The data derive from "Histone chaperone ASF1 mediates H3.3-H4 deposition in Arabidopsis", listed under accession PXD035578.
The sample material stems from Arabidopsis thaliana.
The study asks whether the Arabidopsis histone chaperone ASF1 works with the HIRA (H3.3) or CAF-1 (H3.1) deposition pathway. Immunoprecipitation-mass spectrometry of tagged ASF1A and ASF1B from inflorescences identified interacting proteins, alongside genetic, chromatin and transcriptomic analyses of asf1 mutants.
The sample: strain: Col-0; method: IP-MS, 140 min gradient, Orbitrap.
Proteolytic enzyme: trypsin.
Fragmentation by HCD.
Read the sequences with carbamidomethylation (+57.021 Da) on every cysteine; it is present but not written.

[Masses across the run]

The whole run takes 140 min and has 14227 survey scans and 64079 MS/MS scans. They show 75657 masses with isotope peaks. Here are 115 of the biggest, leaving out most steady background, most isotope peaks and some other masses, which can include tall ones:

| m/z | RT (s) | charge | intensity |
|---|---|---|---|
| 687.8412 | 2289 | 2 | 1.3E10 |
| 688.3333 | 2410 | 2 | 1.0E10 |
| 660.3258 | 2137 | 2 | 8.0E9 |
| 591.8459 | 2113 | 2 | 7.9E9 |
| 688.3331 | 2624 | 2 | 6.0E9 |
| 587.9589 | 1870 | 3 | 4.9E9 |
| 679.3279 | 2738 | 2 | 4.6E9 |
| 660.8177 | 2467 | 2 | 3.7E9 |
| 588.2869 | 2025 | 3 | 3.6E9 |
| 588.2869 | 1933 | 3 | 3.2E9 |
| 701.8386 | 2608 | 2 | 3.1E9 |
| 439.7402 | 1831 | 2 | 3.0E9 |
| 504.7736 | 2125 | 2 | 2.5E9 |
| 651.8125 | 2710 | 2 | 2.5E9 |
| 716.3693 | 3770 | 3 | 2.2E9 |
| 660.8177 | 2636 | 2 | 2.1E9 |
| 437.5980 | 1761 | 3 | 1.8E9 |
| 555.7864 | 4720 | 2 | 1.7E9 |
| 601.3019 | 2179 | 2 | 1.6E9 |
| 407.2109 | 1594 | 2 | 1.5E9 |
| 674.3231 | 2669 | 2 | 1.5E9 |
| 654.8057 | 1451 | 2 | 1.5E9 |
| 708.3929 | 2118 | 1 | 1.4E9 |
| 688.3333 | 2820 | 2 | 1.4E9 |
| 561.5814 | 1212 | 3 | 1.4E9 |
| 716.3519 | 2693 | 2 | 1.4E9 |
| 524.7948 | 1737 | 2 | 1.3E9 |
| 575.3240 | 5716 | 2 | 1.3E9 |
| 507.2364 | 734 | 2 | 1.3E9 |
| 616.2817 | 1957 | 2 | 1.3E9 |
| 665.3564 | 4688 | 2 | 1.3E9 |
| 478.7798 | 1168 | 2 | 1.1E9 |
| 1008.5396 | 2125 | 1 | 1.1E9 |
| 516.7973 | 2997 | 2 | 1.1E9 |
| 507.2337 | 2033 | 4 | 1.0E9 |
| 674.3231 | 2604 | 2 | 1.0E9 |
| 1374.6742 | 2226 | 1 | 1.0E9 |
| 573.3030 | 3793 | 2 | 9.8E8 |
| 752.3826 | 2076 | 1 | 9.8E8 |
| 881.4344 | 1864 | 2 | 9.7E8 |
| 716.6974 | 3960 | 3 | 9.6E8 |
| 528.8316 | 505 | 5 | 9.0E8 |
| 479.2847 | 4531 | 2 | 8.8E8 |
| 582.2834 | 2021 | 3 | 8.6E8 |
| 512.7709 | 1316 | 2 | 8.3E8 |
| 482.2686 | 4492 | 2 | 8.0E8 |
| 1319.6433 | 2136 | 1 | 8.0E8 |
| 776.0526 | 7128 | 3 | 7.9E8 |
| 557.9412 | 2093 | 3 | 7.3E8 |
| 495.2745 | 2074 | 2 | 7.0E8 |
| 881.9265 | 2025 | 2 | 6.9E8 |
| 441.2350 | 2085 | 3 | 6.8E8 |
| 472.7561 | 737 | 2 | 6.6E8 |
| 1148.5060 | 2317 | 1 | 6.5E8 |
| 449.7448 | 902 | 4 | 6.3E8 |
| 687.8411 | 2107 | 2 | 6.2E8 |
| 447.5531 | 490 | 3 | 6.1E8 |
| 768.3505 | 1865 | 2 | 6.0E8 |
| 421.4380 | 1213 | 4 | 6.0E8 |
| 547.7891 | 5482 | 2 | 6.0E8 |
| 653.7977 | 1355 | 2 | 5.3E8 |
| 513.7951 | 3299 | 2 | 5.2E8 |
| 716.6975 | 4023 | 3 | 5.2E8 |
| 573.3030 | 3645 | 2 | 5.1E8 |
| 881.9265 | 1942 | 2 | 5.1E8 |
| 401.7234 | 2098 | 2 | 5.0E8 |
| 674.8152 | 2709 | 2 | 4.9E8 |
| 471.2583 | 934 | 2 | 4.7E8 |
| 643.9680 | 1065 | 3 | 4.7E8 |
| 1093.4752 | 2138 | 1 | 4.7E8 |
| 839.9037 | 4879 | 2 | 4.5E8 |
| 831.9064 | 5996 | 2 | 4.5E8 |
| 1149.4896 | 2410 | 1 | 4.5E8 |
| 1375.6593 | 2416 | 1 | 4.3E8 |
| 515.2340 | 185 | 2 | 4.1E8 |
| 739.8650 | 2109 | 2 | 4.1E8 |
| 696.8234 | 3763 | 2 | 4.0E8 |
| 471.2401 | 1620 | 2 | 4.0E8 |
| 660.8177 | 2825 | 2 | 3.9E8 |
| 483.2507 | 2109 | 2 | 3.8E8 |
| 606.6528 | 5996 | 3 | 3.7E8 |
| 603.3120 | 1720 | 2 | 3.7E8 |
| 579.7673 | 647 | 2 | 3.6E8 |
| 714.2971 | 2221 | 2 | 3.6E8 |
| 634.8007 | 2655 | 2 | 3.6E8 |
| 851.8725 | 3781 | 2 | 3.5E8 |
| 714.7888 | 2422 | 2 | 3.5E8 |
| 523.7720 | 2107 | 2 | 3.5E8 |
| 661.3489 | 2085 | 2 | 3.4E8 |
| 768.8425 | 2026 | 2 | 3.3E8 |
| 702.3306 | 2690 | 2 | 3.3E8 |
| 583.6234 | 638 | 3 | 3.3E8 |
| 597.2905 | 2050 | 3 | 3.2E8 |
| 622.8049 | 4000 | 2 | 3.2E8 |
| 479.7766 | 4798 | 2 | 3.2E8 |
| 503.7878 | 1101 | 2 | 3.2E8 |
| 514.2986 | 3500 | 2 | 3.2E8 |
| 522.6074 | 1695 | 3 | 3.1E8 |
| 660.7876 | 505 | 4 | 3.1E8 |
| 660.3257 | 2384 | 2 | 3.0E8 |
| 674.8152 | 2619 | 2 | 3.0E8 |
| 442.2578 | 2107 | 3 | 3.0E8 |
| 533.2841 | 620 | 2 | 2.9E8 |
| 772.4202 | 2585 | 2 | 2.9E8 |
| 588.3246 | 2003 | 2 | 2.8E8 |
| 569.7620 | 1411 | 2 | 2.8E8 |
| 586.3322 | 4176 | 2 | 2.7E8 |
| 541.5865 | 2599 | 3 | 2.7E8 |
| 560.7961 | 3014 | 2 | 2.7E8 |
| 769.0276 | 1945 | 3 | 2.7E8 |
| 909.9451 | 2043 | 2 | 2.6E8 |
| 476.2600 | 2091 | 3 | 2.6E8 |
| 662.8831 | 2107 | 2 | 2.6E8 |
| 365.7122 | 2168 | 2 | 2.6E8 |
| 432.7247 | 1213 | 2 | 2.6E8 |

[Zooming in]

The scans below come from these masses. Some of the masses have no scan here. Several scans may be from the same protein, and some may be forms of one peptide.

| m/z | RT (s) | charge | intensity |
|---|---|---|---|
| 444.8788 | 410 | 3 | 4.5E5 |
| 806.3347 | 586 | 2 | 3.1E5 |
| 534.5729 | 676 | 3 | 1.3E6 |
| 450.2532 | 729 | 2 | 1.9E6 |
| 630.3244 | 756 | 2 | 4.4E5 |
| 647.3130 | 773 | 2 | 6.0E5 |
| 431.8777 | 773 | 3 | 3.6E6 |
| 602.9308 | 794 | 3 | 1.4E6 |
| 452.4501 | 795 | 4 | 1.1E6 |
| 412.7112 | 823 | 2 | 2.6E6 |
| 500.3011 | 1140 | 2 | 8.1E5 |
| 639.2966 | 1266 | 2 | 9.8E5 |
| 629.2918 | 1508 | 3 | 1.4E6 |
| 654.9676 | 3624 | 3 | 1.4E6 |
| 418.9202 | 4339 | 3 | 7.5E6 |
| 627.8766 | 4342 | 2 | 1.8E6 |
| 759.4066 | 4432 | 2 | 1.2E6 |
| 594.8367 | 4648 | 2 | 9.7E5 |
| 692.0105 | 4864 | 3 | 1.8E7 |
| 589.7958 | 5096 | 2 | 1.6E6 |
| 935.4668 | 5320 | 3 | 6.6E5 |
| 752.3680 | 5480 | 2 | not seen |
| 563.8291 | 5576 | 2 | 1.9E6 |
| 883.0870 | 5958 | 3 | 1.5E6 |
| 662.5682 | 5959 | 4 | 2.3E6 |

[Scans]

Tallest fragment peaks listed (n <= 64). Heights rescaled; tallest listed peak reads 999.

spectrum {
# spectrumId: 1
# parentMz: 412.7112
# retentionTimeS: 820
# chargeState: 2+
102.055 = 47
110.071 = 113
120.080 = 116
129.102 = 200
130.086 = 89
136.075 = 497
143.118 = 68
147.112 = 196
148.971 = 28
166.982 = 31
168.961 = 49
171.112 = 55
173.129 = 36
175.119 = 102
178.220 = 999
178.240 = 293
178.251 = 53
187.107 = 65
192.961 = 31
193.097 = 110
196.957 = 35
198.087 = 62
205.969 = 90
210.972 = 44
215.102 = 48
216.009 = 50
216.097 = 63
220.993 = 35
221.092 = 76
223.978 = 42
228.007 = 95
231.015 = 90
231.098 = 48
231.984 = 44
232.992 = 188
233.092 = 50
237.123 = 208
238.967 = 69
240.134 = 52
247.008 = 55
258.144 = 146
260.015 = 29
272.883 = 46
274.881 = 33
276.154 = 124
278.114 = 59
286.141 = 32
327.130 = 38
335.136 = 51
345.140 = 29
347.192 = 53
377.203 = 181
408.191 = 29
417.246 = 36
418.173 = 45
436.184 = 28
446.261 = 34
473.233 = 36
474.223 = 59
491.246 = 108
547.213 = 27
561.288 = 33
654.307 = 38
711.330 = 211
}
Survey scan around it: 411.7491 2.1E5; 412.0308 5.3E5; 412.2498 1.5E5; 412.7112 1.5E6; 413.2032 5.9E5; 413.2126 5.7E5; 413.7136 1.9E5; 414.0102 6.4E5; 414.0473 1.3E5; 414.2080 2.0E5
Peptide matches:
#1 LGYNTEK [99%]
Peaks accounted for: immonium E (102.06), y1-H2O (129.10), y1-NH3 (130.09), immonium Y (136.08), a2 (143.12), y1 (147.11), b2 (171.11), y4-H2O++ (237.12), y2-H2O (258.14), y2 (276.15), internal NTE-H2O (327.13), internal GYN (335.14), internal NTE (345.14), y3 (377.20), internal GYNT (436.18), y4-H2O (473.23), y4-NH3 (474.22), y4 (491.25), y5 (654.31), y6 (711.33)

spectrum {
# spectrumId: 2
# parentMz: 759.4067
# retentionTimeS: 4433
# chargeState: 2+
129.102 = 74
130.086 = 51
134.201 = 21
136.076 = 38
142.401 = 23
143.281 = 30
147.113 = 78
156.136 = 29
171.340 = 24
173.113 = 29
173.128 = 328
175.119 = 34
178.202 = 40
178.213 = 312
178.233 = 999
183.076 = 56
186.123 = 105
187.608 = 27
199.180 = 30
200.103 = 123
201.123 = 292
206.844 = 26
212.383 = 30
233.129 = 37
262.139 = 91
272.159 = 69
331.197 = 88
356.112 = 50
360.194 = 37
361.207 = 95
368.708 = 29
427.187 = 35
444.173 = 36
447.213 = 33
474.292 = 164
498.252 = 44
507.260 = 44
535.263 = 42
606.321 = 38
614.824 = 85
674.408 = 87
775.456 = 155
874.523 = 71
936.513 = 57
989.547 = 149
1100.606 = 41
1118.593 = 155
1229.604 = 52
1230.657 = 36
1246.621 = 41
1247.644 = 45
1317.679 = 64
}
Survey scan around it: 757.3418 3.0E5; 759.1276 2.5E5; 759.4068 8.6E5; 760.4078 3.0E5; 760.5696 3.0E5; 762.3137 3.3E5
Peptide matches:
#1 SLAQEDVTTVIVDK [99%]
Peaks accounted for: y1-H2O (129.10), y1-NH3 (130.09), y1 (147.11), a2 (173.13), internal AQ (200.10), b2 (201.12), y2 (262.14), b3 (272.16), y3 (361.21), internal AQED (444.17), y4 (474.29), y11-H2O++ (614.82), y6 (674.41), y7 (775.46), y8 (874.52), y9 (989.55), y10 (1118.59), y12 (1317.68)

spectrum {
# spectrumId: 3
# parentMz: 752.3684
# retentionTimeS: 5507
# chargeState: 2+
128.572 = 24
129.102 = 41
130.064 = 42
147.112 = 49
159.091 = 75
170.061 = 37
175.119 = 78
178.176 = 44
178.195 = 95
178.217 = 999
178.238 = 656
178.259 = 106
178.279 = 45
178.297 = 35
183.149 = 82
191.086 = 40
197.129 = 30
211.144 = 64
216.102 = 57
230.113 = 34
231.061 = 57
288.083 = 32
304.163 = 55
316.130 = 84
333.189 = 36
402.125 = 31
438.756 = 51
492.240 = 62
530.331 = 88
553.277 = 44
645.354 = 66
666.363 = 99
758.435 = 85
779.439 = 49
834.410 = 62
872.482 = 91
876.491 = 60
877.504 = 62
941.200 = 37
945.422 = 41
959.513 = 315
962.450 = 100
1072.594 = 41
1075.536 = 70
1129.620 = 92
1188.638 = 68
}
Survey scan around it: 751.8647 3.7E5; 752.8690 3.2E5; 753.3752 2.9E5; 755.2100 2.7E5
Peptide matches:
#1 DDGSGLSNLDLIER [99%]
Peaks accounted for: y1 (175.12), b2 (231.06), b3 (288.08), y2 (304.16), y4 (530.33), y5 (645.35), y6 (758.44), y7 (872.48), y8 (959.51), y9 (1072.59), y10 (1129.62)

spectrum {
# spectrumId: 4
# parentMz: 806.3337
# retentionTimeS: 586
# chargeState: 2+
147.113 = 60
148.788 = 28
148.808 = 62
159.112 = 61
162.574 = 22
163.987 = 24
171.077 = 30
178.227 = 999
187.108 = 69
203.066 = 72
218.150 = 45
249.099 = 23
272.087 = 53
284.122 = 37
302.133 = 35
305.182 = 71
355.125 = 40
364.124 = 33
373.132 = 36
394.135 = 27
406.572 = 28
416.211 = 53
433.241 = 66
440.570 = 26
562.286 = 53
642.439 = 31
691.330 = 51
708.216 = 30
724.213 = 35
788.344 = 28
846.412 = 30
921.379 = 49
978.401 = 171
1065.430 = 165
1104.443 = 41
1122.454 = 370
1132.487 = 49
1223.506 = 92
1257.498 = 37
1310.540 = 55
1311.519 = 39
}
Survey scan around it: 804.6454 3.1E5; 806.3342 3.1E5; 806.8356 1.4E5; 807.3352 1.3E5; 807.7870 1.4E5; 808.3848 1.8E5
Peptide matches:
#1 VSDSTGSGDDEEQSAK [99%]
Peaks accounted for: y1 (147.11), a2 (159.11), b2 (187.11), internal SD (203.07), y2 (218.15), b3-H2O (284.12), b3 (302.13), y3 (305.18), y4-NH3 (416.21), y4 (433.24), y5 (562.29), y6 (691.33), y7-H2O (788.34), y8 (921.38), y9 (978.40), y10 (1065.43), y11-H2O (1104.44), y11 (1122.45), y12 (1223.51), y13 (1310.54)

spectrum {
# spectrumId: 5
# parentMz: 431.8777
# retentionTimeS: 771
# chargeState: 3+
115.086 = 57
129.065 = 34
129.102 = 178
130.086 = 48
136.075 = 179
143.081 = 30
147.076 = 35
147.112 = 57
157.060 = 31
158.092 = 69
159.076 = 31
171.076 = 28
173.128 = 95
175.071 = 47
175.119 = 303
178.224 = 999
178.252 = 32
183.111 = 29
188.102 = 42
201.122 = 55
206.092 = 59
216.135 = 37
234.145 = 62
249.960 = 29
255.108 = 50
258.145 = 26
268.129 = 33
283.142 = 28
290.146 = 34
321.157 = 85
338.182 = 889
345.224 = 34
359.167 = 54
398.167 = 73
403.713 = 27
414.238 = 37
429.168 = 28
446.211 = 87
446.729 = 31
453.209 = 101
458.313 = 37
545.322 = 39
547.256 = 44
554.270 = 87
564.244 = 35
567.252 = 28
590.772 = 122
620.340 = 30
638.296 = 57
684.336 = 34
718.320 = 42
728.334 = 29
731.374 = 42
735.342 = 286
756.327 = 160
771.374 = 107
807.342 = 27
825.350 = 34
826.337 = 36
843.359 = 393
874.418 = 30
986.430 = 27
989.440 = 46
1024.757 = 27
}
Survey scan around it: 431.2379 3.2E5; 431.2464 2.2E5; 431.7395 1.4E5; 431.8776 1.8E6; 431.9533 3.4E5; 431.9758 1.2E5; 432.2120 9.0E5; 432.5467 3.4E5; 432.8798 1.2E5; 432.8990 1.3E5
Peptide matches:
#1 LSSDRPANDYR [99%]
Peaks accounted for: immonium Y (136.08), internal SS-CO (147.08), internal SS-H2O (157.06), y1-NH3 (158.09), a2 (173.13), internal SS (175.07), y1 (175.12), b2-H2O (183.11), b2 (201.12), internal PAN (283.14), y2-NH3 (321.16), y2 (338.18), y6-H2O++ (359.17), internal PAND (398.17), y3 (453.21), y9++ (547.26), y4 (567.25), y10++ (590.77), y5 (638.30), y6-NH3 (718.32), y6 (735.34), y7-NH3 (874.42), y8-NH3 (989.44)

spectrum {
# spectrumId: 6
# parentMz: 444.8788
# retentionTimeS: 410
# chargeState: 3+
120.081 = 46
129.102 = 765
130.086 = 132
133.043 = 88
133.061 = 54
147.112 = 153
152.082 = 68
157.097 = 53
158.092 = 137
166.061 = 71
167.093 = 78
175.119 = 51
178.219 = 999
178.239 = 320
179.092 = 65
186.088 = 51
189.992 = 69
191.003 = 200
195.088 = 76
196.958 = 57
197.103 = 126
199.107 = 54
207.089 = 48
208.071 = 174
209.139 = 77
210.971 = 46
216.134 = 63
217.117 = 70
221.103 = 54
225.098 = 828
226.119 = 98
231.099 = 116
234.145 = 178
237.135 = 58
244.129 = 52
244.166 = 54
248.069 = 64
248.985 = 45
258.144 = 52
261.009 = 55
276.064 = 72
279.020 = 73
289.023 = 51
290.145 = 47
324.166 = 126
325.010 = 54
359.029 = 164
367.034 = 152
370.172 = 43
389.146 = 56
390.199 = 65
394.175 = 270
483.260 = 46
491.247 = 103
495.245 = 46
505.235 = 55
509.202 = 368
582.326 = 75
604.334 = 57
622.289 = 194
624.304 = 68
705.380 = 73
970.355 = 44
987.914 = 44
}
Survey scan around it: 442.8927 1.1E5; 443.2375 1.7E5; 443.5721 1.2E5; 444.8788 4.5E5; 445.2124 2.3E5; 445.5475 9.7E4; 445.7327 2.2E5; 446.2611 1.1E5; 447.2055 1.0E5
Peptide matches:
#1 SHVGSDKIDCSK [99%]
Peaks accounted for: y1-H2O (129.10), y1-NH3 (130.09), immonium C(cam) (133.04), y1 (147.11), a2 (197.10), b2-H2O (207.09), y2-H2O (216.13), y2-NH3 (217.12), b2 (225.10), internal VGS-H2O (226.12), y2 (234.15), internal VGS (244.13), b3 (324.17), internal IDC (389.15), y3 (394.18), y9++ (505.24), y4 (509.20), y5 (622.29)
Probable co-eluting peptide: NATLTNEK, charge 2, m/z 445.73; its peaks: b2 (186.09), y3 (390.20), y4 (491.25), y5 (604.33), y6 (705.38)

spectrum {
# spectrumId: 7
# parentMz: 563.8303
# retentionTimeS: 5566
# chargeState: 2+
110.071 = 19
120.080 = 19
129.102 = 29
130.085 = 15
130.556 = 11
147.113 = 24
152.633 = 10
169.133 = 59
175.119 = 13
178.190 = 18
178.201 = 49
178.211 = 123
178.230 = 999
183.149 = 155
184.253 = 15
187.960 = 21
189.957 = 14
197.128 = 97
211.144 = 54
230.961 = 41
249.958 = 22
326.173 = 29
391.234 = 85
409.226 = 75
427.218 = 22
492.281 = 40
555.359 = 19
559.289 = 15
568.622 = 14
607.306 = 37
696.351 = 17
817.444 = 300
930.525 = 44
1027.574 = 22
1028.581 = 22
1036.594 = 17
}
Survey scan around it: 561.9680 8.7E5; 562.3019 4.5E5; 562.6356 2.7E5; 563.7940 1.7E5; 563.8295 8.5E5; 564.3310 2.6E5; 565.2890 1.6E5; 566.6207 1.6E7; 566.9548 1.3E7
Peptide matches:
#1 VPLPLDTPFK [99%]
Peaks accounted for: immonium F (120.08), y1-H2O (129.10), y1-NH3 (130.09), y1 (147.11), a2 (169.13), b2 (197.13), internal PLD (326.17), y3 (391.23), y7++ (409.23), internal PLDT (427.22), y4 (492.28), y5 (607.31), y7 (817.44), y8 (930.53), y9 (1027.57), y9 isotope (1028.58)

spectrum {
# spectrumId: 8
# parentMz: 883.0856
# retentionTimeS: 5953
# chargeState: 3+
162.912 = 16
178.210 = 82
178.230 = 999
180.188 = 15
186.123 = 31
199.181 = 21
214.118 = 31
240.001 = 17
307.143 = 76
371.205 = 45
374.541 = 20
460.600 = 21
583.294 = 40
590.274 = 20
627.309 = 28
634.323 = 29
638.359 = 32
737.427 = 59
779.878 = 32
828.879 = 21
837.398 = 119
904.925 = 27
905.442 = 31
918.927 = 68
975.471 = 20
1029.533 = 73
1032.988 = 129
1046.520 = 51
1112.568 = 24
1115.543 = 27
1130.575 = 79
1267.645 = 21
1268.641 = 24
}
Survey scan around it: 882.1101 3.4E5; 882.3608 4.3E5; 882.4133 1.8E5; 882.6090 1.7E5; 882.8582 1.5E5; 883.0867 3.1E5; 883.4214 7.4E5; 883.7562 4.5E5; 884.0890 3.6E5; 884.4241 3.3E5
Peptide matches:
#1 VRDPGLVYETHYQDYIDYLCK [99%]
Peaks accounted for: y2 (307.14), b3 (371.21), y4 (583.29), b11++ (634.32), b6 (638.36), b7 (737.43), b13++ (779.88), b14-NH3++ (828.88), b14++ (837.40), b15++ (918.93), b16++ (975.47), b9 (1029.53), b17++ (1032.99), b10-H2O (1112.57), b10 (1130.58), b11 (1267.65), b11 isotope (1268.64)

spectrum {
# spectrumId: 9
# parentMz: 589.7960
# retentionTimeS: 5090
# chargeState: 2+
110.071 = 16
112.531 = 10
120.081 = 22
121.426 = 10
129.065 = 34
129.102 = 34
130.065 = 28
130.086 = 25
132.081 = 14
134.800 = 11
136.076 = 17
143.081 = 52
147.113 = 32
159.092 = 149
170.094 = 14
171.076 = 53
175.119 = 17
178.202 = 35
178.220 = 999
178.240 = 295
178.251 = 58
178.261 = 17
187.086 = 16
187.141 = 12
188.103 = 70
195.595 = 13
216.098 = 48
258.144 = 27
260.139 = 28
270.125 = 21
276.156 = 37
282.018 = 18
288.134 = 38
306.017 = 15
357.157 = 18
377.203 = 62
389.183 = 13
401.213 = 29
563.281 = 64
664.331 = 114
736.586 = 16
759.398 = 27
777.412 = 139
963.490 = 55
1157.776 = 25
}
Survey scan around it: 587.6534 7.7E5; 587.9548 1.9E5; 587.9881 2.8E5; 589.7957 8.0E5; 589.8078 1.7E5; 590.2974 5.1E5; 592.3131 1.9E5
Peptide matches:
#1 NTWLTWTEK [99%]
Peaks accounted for: y1-H2O (129.10), y1-NH3 (130.09), y1 (147.11), immonium W (159.09), a2 (188.10), b2 (216.10), y2-H2O (258.14), y2 (276.16), y3 (377.20), internal TWT (389.18), y4 (563.28), y5 (664.33), y6-H2O (759.40), y6 (777.41), y7 (963.49)

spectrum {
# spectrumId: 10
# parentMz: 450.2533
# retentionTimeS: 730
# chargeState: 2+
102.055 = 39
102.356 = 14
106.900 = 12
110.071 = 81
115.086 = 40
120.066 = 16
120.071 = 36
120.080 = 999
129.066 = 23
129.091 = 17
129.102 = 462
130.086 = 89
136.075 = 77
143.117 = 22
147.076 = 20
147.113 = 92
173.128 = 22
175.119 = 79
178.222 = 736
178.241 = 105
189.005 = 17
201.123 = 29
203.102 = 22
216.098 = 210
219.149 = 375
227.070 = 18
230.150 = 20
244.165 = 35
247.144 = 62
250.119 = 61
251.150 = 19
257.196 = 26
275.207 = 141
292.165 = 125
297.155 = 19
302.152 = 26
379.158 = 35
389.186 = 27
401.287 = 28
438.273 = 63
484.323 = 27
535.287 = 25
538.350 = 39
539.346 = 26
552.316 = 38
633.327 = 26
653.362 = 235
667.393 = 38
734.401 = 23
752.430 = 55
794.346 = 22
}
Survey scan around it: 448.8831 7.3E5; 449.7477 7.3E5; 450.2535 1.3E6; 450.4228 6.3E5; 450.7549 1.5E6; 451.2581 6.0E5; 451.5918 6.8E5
Peptide matches:
#1 FVTNYKK [99%]
Peaks accounted for: immonium F (120.08), y1-H2O (129.10), y1-NH3 (130.09), immonium Y (136.08), y1 (147.11), internal VT-CO (173.13), internal VT (201.12), internal TN (216.10), a2 (219.15), b2 (247.14), y2-H2O (257.20), y2 (275.21), internal YK (292.17), y3 (438.27), y4-NH3 (535.29), y4 (552.32), y5 (653.36), y6 (752.43)

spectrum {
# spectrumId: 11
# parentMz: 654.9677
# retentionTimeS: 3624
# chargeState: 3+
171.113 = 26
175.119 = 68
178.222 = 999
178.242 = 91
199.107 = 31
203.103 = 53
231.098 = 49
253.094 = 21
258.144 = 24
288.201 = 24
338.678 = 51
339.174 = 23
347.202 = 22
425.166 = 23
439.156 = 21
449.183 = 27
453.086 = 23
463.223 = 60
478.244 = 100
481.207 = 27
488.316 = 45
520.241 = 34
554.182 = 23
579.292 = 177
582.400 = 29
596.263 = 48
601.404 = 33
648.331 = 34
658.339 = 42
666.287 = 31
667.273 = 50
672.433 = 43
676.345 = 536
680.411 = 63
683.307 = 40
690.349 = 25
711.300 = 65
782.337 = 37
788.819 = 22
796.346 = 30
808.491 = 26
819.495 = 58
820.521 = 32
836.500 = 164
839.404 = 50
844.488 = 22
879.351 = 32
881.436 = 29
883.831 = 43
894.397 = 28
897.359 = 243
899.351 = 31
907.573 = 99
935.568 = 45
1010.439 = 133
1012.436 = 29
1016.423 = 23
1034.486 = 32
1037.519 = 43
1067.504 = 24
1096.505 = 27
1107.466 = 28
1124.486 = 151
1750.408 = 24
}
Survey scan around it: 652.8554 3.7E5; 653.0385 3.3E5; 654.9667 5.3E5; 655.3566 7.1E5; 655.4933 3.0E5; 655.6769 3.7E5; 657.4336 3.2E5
Peptide matches:
#1 TEIDHDADLNYPTMTAR [99%]
Peaks accounted for: internal PT-CO (171.11), y1 (175.12), internal PT (199.11), a2 (203.10), b2 (231.10), internal DH (253.09), y6++ (338.68), y3 (347.20), internal DHDA (439.16), b8++ (449.18), y4 (478.24), internal IDHD (481.21), y5 (579.29), b5 (596.26), y6-H2O (658.34), y6 (676.35), b6 (711.30), b7 (782.34), y7 (839.40), b8-H2O (879.35), b8 (897.36), b9 (1010.44), b10-NH3 (1107.47), b10 (1124.49)

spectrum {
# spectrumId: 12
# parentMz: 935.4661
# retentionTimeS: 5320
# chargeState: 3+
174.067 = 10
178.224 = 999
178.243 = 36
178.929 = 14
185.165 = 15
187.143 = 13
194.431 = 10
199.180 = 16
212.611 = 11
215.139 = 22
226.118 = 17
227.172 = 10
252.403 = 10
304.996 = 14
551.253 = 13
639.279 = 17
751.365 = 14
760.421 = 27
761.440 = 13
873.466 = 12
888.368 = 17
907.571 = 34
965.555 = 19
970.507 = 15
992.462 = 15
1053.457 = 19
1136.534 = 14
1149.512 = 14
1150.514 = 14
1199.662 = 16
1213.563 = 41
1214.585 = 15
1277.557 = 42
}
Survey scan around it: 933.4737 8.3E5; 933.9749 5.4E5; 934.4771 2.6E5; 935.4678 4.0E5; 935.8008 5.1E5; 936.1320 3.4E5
Peptide matches:
#1 VIDKPLVEAFSQAQPQDDASLAAM[+15.9949]DK as its M+1 isotope [60%]
Peaks accounted for: a2 (185.17), y5 (551.25), y12++ (639.28), y7 (751.37), b9 (965.56), b11 (1199.66), y12-CH4SO (1213.56), y12 (1277.56)

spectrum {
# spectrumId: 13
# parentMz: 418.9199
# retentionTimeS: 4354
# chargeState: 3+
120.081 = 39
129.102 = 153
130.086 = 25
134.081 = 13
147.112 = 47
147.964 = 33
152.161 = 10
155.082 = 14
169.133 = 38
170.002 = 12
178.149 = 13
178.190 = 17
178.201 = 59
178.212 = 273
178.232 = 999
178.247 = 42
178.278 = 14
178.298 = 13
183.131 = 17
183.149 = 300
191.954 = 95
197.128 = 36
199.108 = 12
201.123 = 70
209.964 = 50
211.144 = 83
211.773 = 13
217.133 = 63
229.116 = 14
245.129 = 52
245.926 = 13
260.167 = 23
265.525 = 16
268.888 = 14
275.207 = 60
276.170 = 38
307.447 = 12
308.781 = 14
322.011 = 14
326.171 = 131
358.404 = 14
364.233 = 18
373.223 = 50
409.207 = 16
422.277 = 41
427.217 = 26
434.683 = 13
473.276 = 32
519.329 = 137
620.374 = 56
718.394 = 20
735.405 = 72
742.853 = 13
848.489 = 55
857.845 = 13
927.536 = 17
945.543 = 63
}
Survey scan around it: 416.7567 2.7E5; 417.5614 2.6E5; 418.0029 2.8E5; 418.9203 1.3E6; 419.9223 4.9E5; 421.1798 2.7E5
Against scan 7, the neutral mass is about 128.09 Da heavier. Shared peaks include scan 7's b2 and y1. Shifted by that mass, divided by the ion's charge: scan 7's y3 to 519.33 (y4 here), y4 to 620.37 (y5 here), y5 to 735.41 (y6 here), y7 to 945.54 (y8 here), y7++ to 473.28 (y8++ here).
Peptide matches:
#1 VPLPLDTPFKK [99%]
Peaks accounted for: immonium F (120.08), y1-H2O (129.10), y1-NH3 (130.09), y1 (147.11), a2 (169.13), b2 (197.13), y4++ (260.17), y2 (275.21), internal PLD (326.17), internal PFK (373.22), y3 (422.28), internal PLDT (427.22), y8++ (473.28), y4 (519.33), y5 (620.37), y6 (735.41), y7 (848.49), y8-H2O (927.54), y8 (945.54)

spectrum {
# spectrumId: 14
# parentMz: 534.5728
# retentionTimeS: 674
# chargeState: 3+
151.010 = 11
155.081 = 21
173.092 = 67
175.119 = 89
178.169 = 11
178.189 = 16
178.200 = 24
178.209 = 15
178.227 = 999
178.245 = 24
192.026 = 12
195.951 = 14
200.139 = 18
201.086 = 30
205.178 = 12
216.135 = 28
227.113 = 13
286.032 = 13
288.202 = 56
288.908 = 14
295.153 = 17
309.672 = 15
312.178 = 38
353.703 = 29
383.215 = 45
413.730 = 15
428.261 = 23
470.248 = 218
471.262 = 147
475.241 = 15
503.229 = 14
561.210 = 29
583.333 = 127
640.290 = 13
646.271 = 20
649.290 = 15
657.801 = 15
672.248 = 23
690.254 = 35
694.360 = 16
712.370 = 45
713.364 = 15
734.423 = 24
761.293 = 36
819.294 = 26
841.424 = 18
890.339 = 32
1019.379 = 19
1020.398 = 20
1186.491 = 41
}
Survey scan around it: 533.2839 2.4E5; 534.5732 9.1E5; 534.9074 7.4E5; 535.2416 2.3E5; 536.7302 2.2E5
Peptide matches:
#1 AESKDDDEELSAHR [99%]
Peaks accounted for: a2 (173.09), y1 (175.12), b2 (201.09), y4-NH3++ (227.11), y2-NH3 (295.15), y2 (312.18), y3 (383.22), y4 (470.25), y5 (583.33), b6 (646.27), y11-NH3++ (649.29), y11++ (657.80), y6-H2O (694.36), y6 (712.37), b7 (761.29), y7 (841.42), b8 (890.34), b9 (1019.38), y10 (1186.49)

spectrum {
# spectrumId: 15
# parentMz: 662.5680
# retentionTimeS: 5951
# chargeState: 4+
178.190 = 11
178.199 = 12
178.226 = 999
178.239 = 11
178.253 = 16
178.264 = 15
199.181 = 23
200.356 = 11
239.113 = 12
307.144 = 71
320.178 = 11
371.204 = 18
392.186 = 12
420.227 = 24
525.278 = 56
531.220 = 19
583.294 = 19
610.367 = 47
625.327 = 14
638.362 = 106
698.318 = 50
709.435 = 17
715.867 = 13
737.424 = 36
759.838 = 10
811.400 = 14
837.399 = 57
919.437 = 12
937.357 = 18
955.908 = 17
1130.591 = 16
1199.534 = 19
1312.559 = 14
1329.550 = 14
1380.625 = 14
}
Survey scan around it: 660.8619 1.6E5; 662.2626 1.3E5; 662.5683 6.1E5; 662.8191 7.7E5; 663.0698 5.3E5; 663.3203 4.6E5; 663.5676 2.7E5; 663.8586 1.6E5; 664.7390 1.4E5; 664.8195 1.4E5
Same neutral mass as scan 8, at another charge and at about the same time. The peaks in common include scan 8's b3, b6, b7, b10, b14++, y2 and y4.
Peptide matches:
#1 VRDPGLVYETHYQDYIDYLCK [99%]
Peaks accounted for: y2 (307.14), b3 (371.20), y3 (420.23), b5 (525.28), internal YETH (531.22), y4 (583.29), a6 (610.37), b11-H2O++ (625.33), b6 (638.36), y5 (698.32), a7 (709.44), b12++ (715.87), b7 (737.42), y6 (811.40), b14++ (837.40), y14++ (955.91), b10 (1130.59), y9-H2O (1199.53), y10 (1380.63)

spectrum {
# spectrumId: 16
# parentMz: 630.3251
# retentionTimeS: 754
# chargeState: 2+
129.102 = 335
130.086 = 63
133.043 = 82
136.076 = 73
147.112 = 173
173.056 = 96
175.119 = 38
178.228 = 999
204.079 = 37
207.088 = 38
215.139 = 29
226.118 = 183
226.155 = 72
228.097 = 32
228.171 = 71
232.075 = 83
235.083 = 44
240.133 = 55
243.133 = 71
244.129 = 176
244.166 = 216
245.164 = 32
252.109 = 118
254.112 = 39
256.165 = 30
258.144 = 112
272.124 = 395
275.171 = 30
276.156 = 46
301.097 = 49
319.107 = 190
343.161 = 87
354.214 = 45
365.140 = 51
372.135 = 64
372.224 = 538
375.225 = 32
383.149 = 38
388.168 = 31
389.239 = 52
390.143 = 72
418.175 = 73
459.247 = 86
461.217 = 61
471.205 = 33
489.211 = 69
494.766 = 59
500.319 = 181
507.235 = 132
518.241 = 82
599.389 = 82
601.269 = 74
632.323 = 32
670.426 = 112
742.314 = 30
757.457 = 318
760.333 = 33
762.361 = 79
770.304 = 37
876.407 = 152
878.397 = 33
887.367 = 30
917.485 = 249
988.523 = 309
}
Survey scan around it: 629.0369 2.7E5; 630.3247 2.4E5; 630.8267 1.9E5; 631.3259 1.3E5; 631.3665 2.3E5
Peptide matches:
#1 DGVACSAVKPQK [99%]
Peaks accounted for: y1-H2O (129.10), y1-NH3 (130.09), immonium C(cam) (133.04), y1 (147.11), b2 (173.06), internal AC-CO (204.08), internal PQ (226.12), internal KP (226.16), internal VK (228.17), internal AC (232.08), a3 (244.13), b3-H2O (254.11), y2-NH3 (258.14), b3 (272.12), y2 (275.17), internal ACS-H2O (301.10), internal ACS (319.11), b4 (343.16), y3-H2O (354.21), y3 (372.22), internal ACSA (390.14), internal VACS (418.18), y8++ (459.25), y9++ (494.77), y4 (500.32), y5 (599.39), y6 (670.43), b8-H2O (742.31), y7 (757.46), b8 (760.33), y8 (917.49), y9 (988.52)

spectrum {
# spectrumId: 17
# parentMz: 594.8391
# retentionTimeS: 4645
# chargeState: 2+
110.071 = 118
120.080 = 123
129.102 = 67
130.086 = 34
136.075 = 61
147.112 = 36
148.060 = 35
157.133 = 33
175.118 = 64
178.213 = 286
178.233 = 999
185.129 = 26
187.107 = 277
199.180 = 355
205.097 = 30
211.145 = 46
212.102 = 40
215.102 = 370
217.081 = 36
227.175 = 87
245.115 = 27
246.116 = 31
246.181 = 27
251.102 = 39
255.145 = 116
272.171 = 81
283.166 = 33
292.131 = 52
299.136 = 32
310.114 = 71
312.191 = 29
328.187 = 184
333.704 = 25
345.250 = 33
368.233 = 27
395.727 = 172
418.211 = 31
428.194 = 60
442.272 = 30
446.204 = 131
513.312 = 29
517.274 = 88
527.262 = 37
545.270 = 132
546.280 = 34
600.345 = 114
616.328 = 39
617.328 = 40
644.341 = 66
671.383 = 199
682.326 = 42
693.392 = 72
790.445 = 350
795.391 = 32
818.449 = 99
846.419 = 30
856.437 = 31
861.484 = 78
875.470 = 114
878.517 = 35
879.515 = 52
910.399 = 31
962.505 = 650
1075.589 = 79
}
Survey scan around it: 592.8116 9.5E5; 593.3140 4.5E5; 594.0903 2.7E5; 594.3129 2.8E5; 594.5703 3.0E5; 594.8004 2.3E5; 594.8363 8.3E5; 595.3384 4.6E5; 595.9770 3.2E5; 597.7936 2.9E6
Peptide matches:
#1 ILSGFASAGLPR [99%]
Peaks accounted for: immonium F (120.08), y1 (175.12), a2 (199.18), b2 (227.18), y2-NH3 (255.15), y2 (272.17), internal SGF (292.13), y3-NH3 (368.23), y4 (442.27), y5 (513.31), y6 (600.35), y7 (671.38), y8 (818.45), y9 (875.47), y10 (962.51), y11 (1075.59)

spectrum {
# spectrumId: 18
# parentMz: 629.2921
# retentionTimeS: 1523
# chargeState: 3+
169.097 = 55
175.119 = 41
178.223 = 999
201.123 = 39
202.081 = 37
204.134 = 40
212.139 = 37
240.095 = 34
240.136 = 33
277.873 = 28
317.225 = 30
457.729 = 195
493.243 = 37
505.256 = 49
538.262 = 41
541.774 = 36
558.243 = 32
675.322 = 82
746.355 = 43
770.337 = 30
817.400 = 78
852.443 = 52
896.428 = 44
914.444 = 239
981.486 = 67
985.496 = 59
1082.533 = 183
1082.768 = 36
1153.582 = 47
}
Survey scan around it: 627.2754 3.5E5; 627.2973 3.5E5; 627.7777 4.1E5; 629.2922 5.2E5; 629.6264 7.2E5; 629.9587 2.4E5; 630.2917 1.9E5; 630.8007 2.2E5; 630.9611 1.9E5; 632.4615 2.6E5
Peptide matches:
#1 NSQQQM[+15.9949]APAPAAHEFSR [99%]
Peaks accounted for: internal AP (169.10), y1 (175.12), b2 (202.08), internal APA (240.14), y8++ (457.73), y9++ (493.24), y4 (538.26), y10++ (541.77), y5 (675.32), y6 (746.36), y7 (817.40), y8-H2O (896.43), y8 (914.44), y9 (985.50), y10 (1082.53), y11 (1153.58)

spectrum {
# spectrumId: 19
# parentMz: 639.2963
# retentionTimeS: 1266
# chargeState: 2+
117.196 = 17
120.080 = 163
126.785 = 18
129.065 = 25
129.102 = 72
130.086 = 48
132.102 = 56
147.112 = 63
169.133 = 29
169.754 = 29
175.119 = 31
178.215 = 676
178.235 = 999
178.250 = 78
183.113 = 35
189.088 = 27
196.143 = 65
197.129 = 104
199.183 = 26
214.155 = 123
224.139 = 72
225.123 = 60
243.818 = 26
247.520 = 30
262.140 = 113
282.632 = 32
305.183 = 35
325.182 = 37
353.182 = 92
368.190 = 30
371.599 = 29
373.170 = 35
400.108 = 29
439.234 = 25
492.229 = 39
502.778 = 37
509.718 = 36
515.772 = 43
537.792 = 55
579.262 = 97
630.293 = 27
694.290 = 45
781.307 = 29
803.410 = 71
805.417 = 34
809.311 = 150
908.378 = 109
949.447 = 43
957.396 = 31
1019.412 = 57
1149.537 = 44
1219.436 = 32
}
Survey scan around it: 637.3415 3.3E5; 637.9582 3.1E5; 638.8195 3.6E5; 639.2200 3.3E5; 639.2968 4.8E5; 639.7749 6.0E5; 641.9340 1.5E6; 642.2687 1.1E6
Peptide matches:
#1 QLQVDDSTEDK [99%]
Peaks accounted for: y1-H2O (129.10), y1-NH3 (130.09), y1 (147.11), a2 (214.16), b2-H2O (224.14), b2-NH3 (225.12), y2 (262.14), b3-NH3 (353.18), y3-H2O (373.17), y4 (492.23), y9-H2O++ (509.72), y5 (579.26), prec-H2O++ (630.29), y6 (694.29), y7 (809.31), y8 (908.38), y9-NH3 (1019.41), y10 (1149.54)

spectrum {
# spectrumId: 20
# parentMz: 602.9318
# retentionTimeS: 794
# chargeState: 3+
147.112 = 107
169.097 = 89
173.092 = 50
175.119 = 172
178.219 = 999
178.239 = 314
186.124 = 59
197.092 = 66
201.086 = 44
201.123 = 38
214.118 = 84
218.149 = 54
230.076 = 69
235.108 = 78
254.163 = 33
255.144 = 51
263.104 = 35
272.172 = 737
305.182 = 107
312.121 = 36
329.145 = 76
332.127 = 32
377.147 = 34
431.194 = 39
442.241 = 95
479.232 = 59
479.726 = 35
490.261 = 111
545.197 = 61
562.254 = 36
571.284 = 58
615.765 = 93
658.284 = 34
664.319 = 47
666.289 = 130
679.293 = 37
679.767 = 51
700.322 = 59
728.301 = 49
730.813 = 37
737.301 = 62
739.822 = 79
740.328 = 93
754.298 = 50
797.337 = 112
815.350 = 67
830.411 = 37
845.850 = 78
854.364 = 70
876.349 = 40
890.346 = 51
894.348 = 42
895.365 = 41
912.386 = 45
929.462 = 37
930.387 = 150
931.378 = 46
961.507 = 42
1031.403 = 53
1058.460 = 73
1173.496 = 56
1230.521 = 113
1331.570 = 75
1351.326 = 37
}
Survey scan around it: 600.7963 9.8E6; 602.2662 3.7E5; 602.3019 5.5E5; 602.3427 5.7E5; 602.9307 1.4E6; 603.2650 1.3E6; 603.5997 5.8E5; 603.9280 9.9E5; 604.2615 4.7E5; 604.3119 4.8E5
Peptide matches:
#1 VNDFTGDKDDEEHSAK [99%]
Peaks accounted for: y1 (147.11), a2 (186.12), b2-NH3 (197.09), y2-NH3 (201.12), b2 (214.12), y2 (218.15), y3 (305.18), b3-NH3 (312.12), b3 (329.15), internal NDF (377.15), y4 (442.24), y5 (571.28), y11++ (615.77), y12++ (666.29), y6 (700.32), y13-H2O++ (730.81), y13++ (739.82), y13++ isotope (740.33), y14++ (797.34), y7 (815.35), y15-NH3++ (845.85), y15++ (854.36), y8 (930.39), y10 (1173.50), y11 (1230.52), y12 (1331.57)

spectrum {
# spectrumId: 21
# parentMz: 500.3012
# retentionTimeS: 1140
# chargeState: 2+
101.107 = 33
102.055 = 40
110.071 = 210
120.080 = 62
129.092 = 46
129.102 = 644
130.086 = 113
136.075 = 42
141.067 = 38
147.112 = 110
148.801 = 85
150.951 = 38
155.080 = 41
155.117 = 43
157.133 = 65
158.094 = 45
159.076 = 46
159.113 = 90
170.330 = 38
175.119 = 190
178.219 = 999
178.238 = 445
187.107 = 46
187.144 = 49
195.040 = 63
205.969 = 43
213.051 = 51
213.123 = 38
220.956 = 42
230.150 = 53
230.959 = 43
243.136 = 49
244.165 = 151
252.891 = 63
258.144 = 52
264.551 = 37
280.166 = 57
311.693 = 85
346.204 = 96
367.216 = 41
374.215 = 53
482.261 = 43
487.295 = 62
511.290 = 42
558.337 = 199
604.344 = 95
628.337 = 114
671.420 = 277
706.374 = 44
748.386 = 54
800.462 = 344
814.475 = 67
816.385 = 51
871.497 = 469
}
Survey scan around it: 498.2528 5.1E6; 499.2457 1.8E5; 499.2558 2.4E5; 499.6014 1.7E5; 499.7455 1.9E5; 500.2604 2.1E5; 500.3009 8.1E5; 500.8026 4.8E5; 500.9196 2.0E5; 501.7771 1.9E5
Peptide matches:
#1 KAELAIQAR [99%]
Peaks accounted for: a1 (101.11), immonium E (102.06), y1-NH3 (158.09), y1 (175.12), b4-NH3++ (213.12), y3 (374.22), y4 (487.30), y5 (558.34), y6 (671.42), y7 (800.46), y8 (871.50)

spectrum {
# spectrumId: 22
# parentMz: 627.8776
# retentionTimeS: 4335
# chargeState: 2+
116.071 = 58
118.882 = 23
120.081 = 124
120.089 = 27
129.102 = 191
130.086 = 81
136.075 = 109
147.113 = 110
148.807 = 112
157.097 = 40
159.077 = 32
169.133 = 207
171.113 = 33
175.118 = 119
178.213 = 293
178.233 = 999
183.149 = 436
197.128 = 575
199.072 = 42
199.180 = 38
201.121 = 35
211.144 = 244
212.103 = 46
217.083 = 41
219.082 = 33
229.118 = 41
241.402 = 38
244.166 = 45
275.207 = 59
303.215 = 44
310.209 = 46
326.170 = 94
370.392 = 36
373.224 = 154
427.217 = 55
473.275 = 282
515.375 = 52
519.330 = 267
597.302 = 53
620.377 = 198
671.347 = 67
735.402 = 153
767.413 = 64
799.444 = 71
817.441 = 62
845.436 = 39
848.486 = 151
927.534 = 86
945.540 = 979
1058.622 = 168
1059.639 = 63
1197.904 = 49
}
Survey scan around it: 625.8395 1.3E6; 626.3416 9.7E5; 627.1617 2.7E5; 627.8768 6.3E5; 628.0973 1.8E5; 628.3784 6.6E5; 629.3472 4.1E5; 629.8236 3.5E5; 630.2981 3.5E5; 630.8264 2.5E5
The same neutral mass as scan 13, at another charge and at about the same time. Shared peaks include scan 13's y1, y2, y4, y5, y6, y7, y8 and y8++.
Peptide matches:
#1 VPLPLDTPFKK [99%]
Peaks accounted for: immonium F (120.08), y1-H2O (129.10), y1-NH3 (130.09), y1 (147.11), a2 (169.13), internal PL-CO (183.15), b2 (197.13), internal DT-H2O (199.07), internal PL (211.14), internal DT (217.08), internal LD (229.12), y2 (275.21), b3 (310.21), internal PLD (326.17), internal PFK (373.22), internal PLDT (427.22), y8++ (473.28), y4 (519.33), y5 (620.38), y6 (735.40), y7 (848.49), y8-H2O (927.53), y8 (945.54), y9 (1058.62)

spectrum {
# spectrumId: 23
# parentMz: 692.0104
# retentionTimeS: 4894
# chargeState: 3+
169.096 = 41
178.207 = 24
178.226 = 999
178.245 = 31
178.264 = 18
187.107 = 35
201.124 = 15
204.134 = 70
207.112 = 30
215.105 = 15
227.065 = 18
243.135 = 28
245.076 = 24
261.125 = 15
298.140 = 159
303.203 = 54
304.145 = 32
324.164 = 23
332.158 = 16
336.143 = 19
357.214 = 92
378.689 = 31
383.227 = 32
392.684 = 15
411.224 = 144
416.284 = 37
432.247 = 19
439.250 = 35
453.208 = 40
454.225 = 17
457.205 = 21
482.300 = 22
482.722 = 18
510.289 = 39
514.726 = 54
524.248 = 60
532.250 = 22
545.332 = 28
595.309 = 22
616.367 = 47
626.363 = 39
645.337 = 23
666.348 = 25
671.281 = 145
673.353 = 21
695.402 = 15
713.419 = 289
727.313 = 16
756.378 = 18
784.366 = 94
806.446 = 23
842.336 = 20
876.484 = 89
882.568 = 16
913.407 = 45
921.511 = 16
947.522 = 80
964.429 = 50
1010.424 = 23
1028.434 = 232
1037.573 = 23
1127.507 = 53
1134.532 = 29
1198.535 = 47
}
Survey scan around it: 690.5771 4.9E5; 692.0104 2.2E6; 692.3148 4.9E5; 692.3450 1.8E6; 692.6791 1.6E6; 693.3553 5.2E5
Peptide matches: unidentified

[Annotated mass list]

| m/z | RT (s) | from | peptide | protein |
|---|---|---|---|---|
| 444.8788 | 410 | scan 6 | SHVGSDKIDCSK | SBT4.1 |
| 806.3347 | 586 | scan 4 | VSDSTGSGDDEEQSAK | TSA1 |
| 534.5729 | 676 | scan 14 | AESKDDDEELSAHR | TSA1 |
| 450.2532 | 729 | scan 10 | FVTNYKK | GTE4 (or a close relative) |
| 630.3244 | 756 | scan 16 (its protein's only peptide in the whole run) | DGVACSAVKPQK | SNL1 (rests on one peptide) |
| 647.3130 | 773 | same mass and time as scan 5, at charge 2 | LSSDRPANDYR | SBT4.1 |
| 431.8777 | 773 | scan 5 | LSSDRPANDYR | SBT4.1 |
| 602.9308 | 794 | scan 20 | VNDFTGDKDDEEHSAK | TSA1 |
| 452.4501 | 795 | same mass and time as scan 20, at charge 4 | VNDFTGDKDDEEHSAK | TSA1 |
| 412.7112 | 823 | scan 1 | LGYNTEK | SBT4.1 |
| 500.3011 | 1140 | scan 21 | KAELAIQAR | GTE4 |
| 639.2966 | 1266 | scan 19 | QLQVDDSTEDK | TSA1 |
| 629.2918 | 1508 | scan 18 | NSQQQM[+15.9949]APAPAAHEFSR | GTE4 |
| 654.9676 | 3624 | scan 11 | TEIDHDADLNYPTMTAR | SBT4.1 |
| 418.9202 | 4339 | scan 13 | VPLPLDTPFKK | SBT4.1 |
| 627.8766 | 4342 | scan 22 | VPLPLDTPFKK | SBT4.1 |
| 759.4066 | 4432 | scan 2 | SLAQEDVTTVIVDK | GTE4 |
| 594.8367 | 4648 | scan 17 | ILSGFASAGLPR | GTE4 |
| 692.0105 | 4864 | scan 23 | no label | - |
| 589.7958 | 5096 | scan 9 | NTWLTWTEK | SBT4.1 |
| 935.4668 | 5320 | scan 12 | VIDKPLVEAFSQAQPQDDASLAAM[+15.9949]DK as its M+1 isotope (uncertain) | GTE4, if the peptide is right |
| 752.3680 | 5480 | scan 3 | DDGSGLSNLDLIER | TSA1 |
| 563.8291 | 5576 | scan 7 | VPLPLDTPFK | SBT4.1 |
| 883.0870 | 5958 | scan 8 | VRDPGLVYETHYQDYIDYLCK | SBT4.1 |
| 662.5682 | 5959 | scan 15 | VRDPGLVYETHYQDYIDYLCK | SBT4.1 |

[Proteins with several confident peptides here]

- Scans 1, 5, 6, 7, 8, 9, 11, 13, 15 and 22: 8 peptides of Subtilisin-like protease SBT4.1 (SBT4.1, F4IG09). These scans cover residues 530-540, 605-632, 635-674 and 745-753 of its 775 residues.
- Scans 2, 10, 17, 18 and 21: 5 peptides of Transcription factor GTE4 (GTE4, Q9LNC4). These scans cover residues 168-181, 329-340, 666-672, 680-688 and 694-710 of its 766 residues. 1 of the peptides could also come from a close relative. Scan 12 may belong here too.
- Scans 3, 4, 14, 19 and 20: 5 peptides of TSK-associating protein 1 (TSA1, F4ICX9). These scans cover residues 31-44, 129-142, 203-218, 242-257 and 317-327 of its 759 residues.